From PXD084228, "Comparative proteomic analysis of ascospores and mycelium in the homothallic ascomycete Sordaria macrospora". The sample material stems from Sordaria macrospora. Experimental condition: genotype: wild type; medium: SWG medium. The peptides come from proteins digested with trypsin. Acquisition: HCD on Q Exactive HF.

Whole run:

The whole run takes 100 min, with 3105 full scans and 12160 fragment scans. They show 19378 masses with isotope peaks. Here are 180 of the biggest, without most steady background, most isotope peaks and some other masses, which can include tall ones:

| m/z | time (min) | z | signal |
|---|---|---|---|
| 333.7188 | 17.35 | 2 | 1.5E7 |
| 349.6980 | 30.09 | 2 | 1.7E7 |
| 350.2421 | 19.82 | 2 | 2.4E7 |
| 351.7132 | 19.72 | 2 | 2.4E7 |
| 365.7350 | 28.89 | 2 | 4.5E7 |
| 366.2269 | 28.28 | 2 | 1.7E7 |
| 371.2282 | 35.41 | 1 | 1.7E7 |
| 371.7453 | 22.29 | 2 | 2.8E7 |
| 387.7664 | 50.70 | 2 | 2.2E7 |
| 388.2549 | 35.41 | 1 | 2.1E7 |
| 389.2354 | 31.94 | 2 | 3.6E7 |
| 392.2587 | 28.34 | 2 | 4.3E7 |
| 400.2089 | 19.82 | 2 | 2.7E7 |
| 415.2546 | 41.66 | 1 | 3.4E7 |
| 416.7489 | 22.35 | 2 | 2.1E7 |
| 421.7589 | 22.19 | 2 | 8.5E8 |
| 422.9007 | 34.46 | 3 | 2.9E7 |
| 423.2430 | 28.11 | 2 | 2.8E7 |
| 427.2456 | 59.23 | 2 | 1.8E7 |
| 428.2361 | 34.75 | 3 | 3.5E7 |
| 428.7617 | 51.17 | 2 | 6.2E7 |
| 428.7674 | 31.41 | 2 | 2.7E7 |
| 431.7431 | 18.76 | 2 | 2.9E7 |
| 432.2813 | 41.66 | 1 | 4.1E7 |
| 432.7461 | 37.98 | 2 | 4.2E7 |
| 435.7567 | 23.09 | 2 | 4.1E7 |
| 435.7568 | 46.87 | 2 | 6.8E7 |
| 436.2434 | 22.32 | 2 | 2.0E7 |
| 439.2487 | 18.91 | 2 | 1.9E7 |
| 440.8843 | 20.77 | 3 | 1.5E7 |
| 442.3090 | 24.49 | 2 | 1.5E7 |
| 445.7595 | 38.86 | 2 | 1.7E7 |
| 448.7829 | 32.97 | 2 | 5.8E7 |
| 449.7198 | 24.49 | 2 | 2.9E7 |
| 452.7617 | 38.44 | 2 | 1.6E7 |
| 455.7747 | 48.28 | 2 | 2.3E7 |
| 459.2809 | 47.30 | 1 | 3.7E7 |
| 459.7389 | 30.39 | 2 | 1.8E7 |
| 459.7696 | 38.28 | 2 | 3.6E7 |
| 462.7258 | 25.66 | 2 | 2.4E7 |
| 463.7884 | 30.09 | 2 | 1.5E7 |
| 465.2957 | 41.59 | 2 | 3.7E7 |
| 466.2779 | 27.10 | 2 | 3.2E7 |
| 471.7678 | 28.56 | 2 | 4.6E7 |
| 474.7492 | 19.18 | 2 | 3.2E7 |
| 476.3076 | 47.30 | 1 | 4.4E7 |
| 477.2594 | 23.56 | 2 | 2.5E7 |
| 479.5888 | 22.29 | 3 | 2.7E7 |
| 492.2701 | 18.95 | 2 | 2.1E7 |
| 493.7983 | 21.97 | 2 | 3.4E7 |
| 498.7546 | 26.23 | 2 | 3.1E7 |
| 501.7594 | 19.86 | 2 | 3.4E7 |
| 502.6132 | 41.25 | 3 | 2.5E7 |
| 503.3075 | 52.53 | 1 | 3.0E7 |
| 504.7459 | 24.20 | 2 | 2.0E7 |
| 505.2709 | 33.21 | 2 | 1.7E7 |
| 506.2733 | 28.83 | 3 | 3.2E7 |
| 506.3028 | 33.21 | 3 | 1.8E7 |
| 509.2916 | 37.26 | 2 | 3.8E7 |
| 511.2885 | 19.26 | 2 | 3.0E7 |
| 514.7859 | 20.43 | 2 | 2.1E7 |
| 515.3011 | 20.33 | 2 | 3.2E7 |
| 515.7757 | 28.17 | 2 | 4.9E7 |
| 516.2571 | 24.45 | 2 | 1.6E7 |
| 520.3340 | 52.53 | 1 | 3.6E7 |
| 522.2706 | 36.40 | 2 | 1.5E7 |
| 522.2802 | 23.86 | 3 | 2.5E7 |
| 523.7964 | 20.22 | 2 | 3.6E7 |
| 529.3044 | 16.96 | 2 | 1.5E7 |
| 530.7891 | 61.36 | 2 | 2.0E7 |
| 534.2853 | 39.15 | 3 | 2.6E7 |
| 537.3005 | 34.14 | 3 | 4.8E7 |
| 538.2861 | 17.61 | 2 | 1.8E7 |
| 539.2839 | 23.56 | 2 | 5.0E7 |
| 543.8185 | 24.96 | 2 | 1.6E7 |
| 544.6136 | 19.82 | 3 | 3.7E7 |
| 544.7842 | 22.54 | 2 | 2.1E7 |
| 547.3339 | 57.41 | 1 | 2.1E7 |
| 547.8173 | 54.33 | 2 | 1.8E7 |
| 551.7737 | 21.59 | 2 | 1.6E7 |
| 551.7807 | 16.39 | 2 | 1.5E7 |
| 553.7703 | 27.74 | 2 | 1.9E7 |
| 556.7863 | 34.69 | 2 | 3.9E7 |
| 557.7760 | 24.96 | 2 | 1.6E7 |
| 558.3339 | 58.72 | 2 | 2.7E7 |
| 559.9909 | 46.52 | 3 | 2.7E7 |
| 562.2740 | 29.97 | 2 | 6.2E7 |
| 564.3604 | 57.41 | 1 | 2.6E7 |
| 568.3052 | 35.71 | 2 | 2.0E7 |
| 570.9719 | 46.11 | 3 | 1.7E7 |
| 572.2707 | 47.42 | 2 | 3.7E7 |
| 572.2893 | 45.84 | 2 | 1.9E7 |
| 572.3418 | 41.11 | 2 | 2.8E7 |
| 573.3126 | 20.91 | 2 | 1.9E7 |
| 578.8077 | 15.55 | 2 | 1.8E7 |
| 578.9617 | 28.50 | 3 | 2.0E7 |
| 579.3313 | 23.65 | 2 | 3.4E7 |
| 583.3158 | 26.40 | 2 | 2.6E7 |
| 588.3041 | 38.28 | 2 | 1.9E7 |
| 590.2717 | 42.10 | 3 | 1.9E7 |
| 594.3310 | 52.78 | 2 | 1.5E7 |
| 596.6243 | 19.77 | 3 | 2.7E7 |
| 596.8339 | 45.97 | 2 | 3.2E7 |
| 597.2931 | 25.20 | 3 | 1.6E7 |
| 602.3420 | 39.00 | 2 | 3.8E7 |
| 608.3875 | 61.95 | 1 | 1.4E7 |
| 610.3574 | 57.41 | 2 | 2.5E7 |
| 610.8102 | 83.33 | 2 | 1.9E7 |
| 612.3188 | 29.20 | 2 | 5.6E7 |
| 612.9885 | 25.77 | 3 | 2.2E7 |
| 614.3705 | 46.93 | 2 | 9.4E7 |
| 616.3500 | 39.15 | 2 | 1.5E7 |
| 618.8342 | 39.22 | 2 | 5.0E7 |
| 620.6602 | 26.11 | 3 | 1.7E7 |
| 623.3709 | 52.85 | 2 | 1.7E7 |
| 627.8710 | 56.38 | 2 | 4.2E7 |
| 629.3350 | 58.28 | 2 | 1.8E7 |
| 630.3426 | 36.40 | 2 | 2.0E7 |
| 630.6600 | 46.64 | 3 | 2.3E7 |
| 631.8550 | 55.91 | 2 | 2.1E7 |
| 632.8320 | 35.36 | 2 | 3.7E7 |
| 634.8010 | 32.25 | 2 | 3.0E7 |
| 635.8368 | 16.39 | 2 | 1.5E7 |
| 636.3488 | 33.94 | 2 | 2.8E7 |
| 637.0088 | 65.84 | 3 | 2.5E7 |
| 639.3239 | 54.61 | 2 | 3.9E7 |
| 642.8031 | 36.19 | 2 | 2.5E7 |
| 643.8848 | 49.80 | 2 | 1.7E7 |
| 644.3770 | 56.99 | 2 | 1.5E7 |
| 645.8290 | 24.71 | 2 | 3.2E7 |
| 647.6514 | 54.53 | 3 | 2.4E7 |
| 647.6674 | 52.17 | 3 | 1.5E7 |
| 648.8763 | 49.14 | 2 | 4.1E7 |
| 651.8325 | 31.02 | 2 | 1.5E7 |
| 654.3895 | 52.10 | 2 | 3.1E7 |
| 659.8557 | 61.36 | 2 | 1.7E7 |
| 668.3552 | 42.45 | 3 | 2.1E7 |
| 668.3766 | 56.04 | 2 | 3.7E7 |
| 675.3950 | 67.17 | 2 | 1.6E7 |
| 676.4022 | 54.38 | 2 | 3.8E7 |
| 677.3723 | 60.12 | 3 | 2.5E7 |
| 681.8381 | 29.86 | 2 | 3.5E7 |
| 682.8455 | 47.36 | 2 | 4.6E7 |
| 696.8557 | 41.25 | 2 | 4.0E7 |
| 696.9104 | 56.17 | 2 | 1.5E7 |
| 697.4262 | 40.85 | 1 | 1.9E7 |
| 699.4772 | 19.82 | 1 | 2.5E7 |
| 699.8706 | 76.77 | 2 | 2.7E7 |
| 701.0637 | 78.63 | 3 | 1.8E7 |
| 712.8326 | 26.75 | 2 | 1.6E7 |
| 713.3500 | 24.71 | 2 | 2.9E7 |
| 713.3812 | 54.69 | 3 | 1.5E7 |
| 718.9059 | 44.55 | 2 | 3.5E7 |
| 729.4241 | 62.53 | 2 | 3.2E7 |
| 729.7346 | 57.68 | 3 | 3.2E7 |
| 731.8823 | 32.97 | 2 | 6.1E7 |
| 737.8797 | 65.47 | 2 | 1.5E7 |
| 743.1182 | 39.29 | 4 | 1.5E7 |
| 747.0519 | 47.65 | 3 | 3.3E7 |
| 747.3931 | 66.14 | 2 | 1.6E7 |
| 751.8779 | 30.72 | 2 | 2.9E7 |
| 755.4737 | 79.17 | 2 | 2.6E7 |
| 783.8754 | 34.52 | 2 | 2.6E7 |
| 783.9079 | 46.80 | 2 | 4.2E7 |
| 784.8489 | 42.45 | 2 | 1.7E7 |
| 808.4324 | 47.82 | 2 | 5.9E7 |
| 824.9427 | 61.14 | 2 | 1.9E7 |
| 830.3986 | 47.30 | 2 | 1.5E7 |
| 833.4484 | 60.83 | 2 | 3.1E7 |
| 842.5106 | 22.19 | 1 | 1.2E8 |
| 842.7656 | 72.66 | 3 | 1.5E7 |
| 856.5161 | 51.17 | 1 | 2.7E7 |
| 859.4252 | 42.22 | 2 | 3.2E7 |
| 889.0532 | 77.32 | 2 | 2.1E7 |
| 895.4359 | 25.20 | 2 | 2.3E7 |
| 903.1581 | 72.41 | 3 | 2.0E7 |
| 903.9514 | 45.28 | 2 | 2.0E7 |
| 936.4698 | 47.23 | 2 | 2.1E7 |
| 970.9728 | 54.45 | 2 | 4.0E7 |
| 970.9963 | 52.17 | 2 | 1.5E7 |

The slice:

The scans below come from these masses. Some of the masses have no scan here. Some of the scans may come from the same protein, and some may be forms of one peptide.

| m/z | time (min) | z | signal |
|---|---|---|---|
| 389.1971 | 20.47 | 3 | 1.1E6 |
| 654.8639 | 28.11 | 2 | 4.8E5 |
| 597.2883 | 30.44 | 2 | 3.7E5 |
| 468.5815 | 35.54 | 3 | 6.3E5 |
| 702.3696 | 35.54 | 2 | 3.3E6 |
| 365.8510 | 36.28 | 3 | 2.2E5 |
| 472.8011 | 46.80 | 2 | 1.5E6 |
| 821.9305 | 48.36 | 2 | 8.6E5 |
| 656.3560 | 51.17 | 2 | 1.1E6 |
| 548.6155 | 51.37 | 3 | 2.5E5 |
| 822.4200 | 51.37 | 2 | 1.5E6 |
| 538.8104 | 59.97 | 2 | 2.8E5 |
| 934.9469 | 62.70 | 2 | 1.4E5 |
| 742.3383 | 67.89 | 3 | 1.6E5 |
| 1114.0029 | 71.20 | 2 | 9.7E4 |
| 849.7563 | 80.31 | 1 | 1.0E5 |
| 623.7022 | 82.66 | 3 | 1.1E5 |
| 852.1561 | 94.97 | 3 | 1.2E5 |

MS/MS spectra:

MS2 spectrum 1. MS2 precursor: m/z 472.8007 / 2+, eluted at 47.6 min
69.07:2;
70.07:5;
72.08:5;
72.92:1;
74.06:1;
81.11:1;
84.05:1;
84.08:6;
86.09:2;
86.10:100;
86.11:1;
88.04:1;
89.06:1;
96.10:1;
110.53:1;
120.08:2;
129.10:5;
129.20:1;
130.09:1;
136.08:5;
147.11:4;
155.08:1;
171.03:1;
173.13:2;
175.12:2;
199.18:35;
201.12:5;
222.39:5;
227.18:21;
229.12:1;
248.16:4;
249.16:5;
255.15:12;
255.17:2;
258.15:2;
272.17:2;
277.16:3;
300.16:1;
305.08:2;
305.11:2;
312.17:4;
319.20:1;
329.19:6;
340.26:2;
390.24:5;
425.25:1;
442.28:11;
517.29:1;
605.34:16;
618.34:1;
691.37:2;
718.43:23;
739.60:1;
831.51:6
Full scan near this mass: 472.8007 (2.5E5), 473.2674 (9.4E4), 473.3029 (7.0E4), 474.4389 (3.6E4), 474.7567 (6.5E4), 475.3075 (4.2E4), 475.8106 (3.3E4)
Fragment annotation: none
What it could be: none found

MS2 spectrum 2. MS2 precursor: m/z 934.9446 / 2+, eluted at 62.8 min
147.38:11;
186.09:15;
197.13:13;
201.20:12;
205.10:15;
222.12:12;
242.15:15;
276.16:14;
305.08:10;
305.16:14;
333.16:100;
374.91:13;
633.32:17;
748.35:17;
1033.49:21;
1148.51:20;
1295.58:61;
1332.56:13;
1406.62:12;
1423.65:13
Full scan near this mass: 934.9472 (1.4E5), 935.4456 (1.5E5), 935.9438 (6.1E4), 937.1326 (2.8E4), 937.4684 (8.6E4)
Fragment annotation: int GQ 186.09, b2 205.10, int QI 242.15, y2 276.16, a3 305.16, b3 333.16, y6 633.32, y7 748.35, y9 1033.49, y10 1148.51, y11 1295.58, y12-NH3 1406.62, y12 1423.65
What it could be: {"FGQIQFDVWDTAGQEK": "99%"}

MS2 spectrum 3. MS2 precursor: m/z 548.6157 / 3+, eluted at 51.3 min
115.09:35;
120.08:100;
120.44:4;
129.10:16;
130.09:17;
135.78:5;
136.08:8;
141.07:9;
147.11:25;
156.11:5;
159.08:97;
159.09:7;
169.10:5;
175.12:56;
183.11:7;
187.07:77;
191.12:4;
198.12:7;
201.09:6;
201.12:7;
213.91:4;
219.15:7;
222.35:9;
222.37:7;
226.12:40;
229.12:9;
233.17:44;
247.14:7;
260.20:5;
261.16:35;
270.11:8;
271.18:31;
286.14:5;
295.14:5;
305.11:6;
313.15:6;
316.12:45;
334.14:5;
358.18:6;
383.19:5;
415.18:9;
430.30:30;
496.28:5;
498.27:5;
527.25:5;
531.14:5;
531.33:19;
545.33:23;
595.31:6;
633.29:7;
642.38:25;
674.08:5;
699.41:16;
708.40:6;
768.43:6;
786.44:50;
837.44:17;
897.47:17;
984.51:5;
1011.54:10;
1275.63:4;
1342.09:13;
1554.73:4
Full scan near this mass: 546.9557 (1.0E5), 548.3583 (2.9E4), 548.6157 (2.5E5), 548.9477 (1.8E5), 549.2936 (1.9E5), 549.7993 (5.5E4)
Fragment annotation: immonium F 120.08, y1-H2O 129.10, y1-NH3 130.09, y1 147.11, a2 159.08, int AP 169.10, b2 187.07, int PQ-CO 198.12, int AE 201.09, int EV-CO 201.12, int VF-CO 219.15, int PQ 226.12, int EV 229.12, int VF 247.14, y2 260.20, int GPN[Deamidated] 270.11, int N[Deamidated]GL 286.14, int PQS-H2O 295.14, int PQS 313.15, b3 316.12, int PN[Deamidated]GL 383.19, b4 415.18, y4 430.30, int PN[Deamidated]GLI 496.28, y5 545.33, b6 633.29, y6 642.38, y7 699.41, y8-H2O 768.43, y8 786.44, y9-NH3 897.47, y10 1011.54
What it could be: {"DAEVFAPQSGPN[Deamidated]GLIK": "99%"}

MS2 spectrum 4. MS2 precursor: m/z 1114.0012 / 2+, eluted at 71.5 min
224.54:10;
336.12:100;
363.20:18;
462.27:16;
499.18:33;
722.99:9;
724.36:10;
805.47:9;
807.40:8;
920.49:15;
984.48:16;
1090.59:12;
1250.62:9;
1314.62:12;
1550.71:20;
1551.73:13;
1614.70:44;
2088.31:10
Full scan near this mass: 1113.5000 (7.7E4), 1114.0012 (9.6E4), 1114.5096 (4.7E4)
Fragment annotation: b3 336.12, y3 363.20, y4 462.27, b4 499.18, y6 724.36, y7-CH4SO 807.40, y8 984.48, y10-CH4SO 1090.59, y11-CH4SO 1250.62, y11 1314.62, y14 1614.70
What it could be: {"DGYYIN[Deamidated]GQC[Carbamidomethyl]GIIM[Oxidation]FDVTSR with an M+1 precursor": "85%", "other": "15%"}

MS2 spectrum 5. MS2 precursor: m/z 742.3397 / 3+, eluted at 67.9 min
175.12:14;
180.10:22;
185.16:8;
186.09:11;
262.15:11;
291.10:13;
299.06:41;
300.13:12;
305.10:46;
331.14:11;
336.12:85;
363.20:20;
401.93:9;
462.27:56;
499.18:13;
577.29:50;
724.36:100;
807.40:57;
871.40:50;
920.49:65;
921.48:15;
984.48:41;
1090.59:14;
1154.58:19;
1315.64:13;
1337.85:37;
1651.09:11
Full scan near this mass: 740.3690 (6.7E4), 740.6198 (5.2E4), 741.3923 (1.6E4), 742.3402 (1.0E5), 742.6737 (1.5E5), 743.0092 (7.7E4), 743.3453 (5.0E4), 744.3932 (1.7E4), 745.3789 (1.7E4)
Fragment annotation: y1 175.12, int GQ 186.09, y2 262.15, int NGQ 300.13, int C[Carbamidomethyl]GI 331.14, b3 336.12, y3 363.20, y4 462.27, b4 499.18, y5 577.29, y6 724.36, y7-CH4SO 807.40, y7 871.40, y8 984.48, y10-CH4SO 1090.59, y10 1154.58
What it could be: {"DGYYINGQC[Carbamidomethyl]GIIM[Oxidation]FDVTSR": "99%"}

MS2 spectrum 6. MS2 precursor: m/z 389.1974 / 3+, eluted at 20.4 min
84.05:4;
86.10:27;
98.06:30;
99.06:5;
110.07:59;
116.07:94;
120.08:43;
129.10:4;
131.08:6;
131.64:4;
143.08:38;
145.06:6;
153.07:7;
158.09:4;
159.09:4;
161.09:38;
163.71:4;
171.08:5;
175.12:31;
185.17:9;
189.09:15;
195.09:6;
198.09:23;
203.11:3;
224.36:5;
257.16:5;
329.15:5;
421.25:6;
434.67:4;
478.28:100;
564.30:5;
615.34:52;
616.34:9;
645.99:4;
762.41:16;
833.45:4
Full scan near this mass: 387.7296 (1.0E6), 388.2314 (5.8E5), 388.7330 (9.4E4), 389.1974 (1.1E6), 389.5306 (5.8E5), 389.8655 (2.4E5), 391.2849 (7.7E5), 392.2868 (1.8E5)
Fragment annotation: immonium H 110.07, immonium F 120.08, int GS 145.06, y1-NH3 158.09, a2 161.09, b2-H2O 171.08, y1 175.12, b2 189.09, int HG 195.09, y2-NH3 257.16, y3 421.25, y4 478.28, y5 615.34, y6 762.41, y7 833.45
What it could be: {"STGSAFHGFVR": "99%"}

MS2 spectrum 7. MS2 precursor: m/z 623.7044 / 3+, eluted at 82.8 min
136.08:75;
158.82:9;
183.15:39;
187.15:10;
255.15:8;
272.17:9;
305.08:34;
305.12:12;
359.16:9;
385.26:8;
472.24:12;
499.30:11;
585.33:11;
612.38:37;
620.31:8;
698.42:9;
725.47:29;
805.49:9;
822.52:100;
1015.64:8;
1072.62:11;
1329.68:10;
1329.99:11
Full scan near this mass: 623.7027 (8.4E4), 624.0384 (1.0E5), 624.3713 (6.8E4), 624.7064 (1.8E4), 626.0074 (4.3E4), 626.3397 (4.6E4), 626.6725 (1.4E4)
Fragment annotation: immonium Y 136.08, a2 187.15, y2-NH3 255.15, y2 272.17, int TAAD 359.16, y3 385.26, b5 472.24, y4 499.30, b6 585.33, y5 612.38, y6 725.47, y7-NH3 805.49, y7 822.52, y9 1072.62
What it could be: {"LTAADILVSYPLLNLPR": "99%"}

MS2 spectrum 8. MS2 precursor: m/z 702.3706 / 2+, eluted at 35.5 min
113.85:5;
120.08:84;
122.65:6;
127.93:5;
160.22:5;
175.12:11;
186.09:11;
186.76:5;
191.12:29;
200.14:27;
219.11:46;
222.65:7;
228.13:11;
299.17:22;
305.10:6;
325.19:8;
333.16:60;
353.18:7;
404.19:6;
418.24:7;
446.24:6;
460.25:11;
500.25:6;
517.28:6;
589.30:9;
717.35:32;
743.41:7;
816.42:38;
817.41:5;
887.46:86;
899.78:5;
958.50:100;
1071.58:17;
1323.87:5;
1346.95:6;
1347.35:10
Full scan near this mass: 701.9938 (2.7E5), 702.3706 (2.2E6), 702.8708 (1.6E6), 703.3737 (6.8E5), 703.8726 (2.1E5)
Fragment annotation: immonium F 120.08, y1 175.12, int AN 186.09, a2 191.12, int NL-CO 200.14, b2 219.11, int NL 228.13, int ANL 299.17, b3 333.16, a4 418.24, b4 446.24, y4 460.25, b5-NH3 500.25, b5 517.28, y5 589.30, y6 717.35, y7 816.42, y8 887.46, y9 958.50, y10 1071.58
What it could be: {"FANLAAVQEGVER": "99%"}

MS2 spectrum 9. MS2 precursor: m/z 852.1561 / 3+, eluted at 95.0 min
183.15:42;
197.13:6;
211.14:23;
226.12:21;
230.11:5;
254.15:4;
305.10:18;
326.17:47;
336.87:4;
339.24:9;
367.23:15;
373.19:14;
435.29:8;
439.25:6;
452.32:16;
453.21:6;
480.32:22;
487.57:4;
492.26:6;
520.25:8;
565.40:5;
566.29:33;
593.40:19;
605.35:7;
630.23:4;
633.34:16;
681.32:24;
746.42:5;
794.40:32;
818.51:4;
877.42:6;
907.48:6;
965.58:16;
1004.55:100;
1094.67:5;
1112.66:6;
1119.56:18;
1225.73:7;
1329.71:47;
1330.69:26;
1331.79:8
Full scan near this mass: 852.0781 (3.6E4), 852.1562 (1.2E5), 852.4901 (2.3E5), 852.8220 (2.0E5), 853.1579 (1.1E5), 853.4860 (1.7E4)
Fragment annotation: int LP-CO 183.15, int PV 197.13, int LP 211.14, int PQ 226.12, int GPV 254.15, int PLD 326.17, a4 339.24, b4 367.23, int PQF 373.19, int LPLD 439.25, a5 452.32, y3 453.21, b5 480.32, int PQFF 520.25, y4 566.29, b6 593.40, int PQFFL 633.34, y5 681.32, y6 794.40, b8 818.51, y7 907.48, b9 965.58, y8 1004.55, b10 1112.66, y9 1119.56, b11 1225.73, y11 1329.71
What it could be: {"LGPVILPQFFLPLDPILDIYDR": "99%"}

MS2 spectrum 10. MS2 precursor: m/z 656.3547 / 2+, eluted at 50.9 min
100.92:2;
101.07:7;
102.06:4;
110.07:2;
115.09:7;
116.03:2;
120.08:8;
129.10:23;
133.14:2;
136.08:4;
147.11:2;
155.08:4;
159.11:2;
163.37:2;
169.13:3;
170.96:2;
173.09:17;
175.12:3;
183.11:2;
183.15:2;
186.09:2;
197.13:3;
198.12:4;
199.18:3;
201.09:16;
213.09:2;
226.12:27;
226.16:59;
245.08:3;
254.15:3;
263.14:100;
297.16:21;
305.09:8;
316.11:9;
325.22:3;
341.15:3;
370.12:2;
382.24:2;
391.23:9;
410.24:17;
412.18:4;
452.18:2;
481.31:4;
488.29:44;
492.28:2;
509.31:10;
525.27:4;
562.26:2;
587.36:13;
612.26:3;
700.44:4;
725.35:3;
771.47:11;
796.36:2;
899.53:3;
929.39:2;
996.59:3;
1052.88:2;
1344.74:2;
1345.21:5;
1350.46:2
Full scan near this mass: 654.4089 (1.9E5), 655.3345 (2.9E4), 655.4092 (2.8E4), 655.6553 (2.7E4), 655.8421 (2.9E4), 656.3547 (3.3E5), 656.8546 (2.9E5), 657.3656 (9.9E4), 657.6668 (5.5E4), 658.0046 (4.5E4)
Fragment annotation: immonium Q 101.07, immonium E 102.06, immonium F 120.08, int VP-CO 169.13, a2 173.09, int VP 197.13, int PQ-CO 198.12, b2 201.09, int DP 213.09, int PQ 226.12, int PK 226.16, int ED 245.08, y2 263.14, int PQA 297.16, b3 316.11, int VPK 325.22, int DPQ 341.15, y3 391.23, int PQAL 410.24, int DPQA 412.18, y4 488.29, int PQALV 509.31, y5 587.36, b6 612.26, y6 700.44, b7 725.35, y7 771.47, y8 899.53, y9 996.59
What it could be: {"AEDPQALVPKPF": "99%"}

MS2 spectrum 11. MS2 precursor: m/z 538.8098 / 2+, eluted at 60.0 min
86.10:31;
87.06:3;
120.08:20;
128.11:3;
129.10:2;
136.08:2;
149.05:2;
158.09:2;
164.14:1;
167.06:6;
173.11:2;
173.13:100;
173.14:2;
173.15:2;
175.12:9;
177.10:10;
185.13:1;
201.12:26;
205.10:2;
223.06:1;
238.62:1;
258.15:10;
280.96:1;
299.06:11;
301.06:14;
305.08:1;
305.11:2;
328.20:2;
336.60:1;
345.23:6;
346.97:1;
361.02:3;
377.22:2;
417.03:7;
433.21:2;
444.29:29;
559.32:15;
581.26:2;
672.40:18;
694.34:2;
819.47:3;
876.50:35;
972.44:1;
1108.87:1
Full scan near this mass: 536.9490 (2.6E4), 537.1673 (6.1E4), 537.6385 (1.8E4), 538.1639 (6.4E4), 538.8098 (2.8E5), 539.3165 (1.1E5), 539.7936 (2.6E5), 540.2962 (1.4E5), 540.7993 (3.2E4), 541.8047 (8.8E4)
Fragment annotation: immonium L/I 86.10, immonium F 120.08, y1-NH3 158.09, a2 173.13, y1 175.12, int GF-CO 177.10, b2 201.12, int GF 205.10, b3 258.15, y3-NH3 328.20, y3 345.23, int GFLD 433.21, y4 444.29, y5 559.32, y6 672.40, y7 819.47, y8 876.50
What it could be: {"SLGFLDVGLR": "99%"}

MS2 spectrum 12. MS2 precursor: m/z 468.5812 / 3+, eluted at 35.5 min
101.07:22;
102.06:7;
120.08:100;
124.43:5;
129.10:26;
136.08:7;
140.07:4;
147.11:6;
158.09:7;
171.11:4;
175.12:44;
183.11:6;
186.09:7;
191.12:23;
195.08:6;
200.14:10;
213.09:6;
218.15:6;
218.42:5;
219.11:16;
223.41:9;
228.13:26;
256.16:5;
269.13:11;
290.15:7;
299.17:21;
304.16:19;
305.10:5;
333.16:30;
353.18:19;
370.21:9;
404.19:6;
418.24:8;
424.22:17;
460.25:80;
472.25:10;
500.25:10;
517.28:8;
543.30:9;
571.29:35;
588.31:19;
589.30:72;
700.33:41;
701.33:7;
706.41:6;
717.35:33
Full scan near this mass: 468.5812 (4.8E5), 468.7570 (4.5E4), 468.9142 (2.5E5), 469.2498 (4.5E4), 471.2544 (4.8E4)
Same neutral mass as scan 8, in a different charge state and at about the same time. The peaks in common include scan 8's b2, b3, b5, y1, y4, y5 and y6.
Fragment annotation: immonium Q 101.07, immonium E 102.06, immonium F 120.08, y1-NH3 158.09, int AV 171.11, y1 175.12, int AN 186.09, a2 191.12, int NL-CO 200.14, b2 219.11, int NL 228.13, int LAA 256.16, int ANL 299.17, y2 304.16, b3 333.16, int ANLA 370.21, y4 460.25, b5-NH3 500.25, b5 517.28, b6-NH3 571.29, b6 588.31, y5 589.30, y6-NH3 700.33, y6 717.35
What it could be: {"FANLAAVQEGVER": "99%"}

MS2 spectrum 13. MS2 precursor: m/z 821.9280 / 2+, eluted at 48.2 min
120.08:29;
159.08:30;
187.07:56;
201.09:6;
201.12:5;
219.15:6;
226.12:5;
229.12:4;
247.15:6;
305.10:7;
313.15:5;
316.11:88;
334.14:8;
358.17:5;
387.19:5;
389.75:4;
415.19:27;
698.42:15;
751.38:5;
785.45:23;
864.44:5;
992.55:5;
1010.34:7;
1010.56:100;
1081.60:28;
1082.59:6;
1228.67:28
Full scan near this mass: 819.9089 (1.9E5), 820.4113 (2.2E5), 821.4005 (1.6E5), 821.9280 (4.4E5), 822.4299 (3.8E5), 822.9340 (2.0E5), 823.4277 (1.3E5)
Against scan 3, this peptide measures about 0.98 Da lighter. Recurring here: scan 3's b2, b3 and b4. Shifted by that mass: that scan's y7 to 698.42, y8 to 785.45, y10 to 1010.56.
Fragment annotation: immonium F 120.08, a2 159.08, b2 187.07, int AE 201.09, int EV-CO 201.12, int VF-CO 219.15, int PQ 226.12, int EV 229.12, int VF 247.15, b3 316.11, a4 387.19, b4 415.19, y7 698.42, y8 785.45, y10-H2O 992.55, y10 1010.56, y11 1081.60, y12 1228.67
What it could be: {"DAEVFAPQSGPNGLIK": "90%"}

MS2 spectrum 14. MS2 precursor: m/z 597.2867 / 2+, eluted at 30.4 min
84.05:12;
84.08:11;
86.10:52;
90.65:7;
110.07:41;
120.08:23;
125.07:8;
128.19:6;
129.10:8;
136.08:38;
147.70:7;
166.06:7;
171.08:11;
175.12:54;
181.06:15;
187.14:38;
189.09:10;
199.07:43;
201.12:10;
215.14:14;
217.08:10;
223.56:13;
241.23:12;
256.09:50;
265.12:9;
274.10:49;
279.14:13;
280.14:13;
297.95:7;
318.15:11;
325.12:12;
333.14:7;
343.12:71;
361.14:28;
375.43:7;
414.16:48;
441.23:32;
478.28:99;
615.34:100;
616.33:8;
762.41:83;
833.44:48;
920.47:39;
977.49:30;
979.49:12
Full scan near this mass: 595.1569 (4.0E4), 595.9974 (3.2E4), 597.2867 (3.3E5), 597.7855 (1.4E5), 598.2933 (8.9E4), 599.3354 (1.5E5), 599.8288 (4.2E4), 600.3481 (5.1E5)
Compared with scan 6, the neutral mass is about 27.99 Da heavier. The peaks in common include scan 6's y1, y4, y5, y6 and y7. Moved by the same mass: that scan's b2 to 217.08.
Fragment annotation: immonium H 110.07, immonium F 120.08, y1 175.12, a2 189.09, b2-H2O 199.07, b2 217.08, b3-H2O 256.09, b3 274.10, a4 333.14, b4-H2O 343.12, b4 361.14, b5-H2O 414.16, y4 478.28, y5 615.34, y6 762.41, y7 833.44, y8 920.47, y9 977.49
What it could be: {"[Formyl]-STGSAFHGFVR": "90%"}

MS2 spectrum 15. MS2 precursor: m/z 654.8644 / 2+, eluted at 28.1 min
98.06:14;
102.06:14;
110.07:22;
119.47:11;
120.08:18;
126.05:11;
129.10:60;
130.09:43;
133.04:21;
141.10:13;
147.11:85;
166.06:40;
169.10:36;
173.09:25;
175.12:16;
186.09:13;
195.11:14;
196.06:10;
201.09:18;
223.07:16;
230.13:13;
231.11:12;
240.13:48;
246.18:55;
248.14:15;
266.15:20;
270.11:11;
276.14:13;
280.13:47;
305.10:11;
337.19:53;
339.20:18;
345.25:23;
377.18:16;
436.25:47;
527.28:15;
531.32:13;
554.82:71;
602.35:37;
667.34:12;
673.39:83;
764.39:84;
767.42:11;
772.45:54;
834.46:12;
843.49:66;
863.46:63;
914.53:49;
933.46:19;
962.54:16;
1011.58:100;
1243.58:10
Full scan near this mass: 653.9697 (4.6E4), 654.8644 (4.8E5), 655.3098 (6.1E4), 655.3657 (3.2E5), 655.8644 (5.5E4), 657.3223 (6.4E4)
Fragment annotation: a1 102.06, y1-H2O 129.10, y1-NH3 130.09, int AP-CO 141.10, y1 147.11, int AP 169.10, a2 173.09, int PP 195.11, b2 201.09, int PAA 240.13, y2 246.18, int APP 266.15, b3-H2O 280.13, int APPA 337.19, int PAAV 339.20, y3 345.25, b4-H2O 377.18, int PPAAV 436.25, y5 531.32, y12++ 554.82, y6 602.35, y7 673.39, y8 772.45, y9 843.49, y10 914.53, y11 1011.58
What it could be: {"EAPPAAVAAGEVVK": "99%"}

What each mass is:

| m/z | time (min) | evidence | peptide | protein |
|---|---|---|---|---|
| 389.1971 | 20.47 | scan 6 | STGSAFHGFVR | Uricase (A0A8S8ZWE1) |
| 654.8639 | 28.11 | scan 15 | EAPPAAVAAGEVVK | N-acetyltransferase domain-containing protein (A0A8S8ZBR6) |
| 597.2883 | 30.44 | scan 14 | [Formyl]-STGSAFHGFVR | Uricase (A0A8S8ZWE1) |
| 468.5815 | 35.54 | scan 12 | FANLAAVQEGVER | Uricase (A0A8S8ZWE1) |
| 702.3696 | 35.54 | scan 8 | FANLAAVQEGVER | Uricase (A0A8S8ZWE1) |
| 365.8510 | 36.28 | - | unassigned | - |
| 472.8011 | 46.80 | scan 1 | unassigned | - |
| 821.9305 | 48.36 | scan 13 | DAEVFAPQSGPNGLIK | Uricase (A0A8S8ZWE1) |
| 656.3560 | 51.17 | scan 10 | AEDPQALVPKPF | TNT domain-containing protein (A0A8S8ZUK3) |
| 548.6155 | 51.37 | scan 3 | DAEVFAPQSGPN[Deamidated]GLIK | Uricase (A0A8S8ZWE1) |
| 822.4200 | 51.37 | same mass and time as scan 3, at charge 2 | DAEVFAPQSGPN[Deamidated]GLIK | Uricase (A0A8S8ZWE1) |
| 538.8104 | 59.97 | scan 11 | SLGFLDVGLR | N-acetyltransferase domain-containing protein (A0A8S8ZBR6) |
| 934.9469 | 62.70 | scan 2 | FGQIQFDVWDTAGQEK | GTP-binding nuclear protein (A0A8S8ZV73) |
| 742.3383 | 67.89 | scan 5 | DGYYINGQC[Carbamidomethyl]GIIM[Oxidation]FDVTSR | GTP-binding nuclear protein (A0A8S8ZV73) |
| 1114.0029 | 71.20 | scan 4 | DGYYIN[Deamidated]GQC[Carbamidomethyl]GIIM[Oxidation]FDVTSR with an M+1 precursor | GTP-binding nuclear protein (A0A8S8ZV73) |
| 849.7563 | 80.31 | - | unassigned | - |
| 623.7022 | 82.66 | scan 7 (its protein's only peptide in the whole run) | LTAADILVSYPLLNLPR | Glutathione S-transferase (A0A8S8ZVH0) (rests on one peptide) |
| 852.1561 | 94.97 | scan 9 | LGPVILPQFFLPLDPILDIYDR | TNT domain-containing protein (A0A8S8ZUK3) |

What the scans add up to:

- Scans 2, 4 and 5: 2 peptides of GTP-binding nuclear protein (SMACR_04844, A0A8S8ZV73). These scans cover residues 51-66 and 72-90 of its 213 residues.
- Scans 3, 6, 8, 12, 13 and 14: 3 peptides of Uricase (SMACR_02127, A0A8S8ZWE1). These scans cover residues 167-177, 204-216 and 287-302 of its 308 residues.
- Scans 9 and 10: 2 peptides of TNT domain-containing protein (SMACR_01206, A0A8S8ZUK3). These scans cover residues 78-99 and 234-245 of its 245 residues.
- Scans 11 and 15: 2 peptides of N-acetyltransferase domain-containing protein (SMACR_07665, A0A8S8ZBR6). These scans cover residues 162-171 and 202-215 of its 225 residues.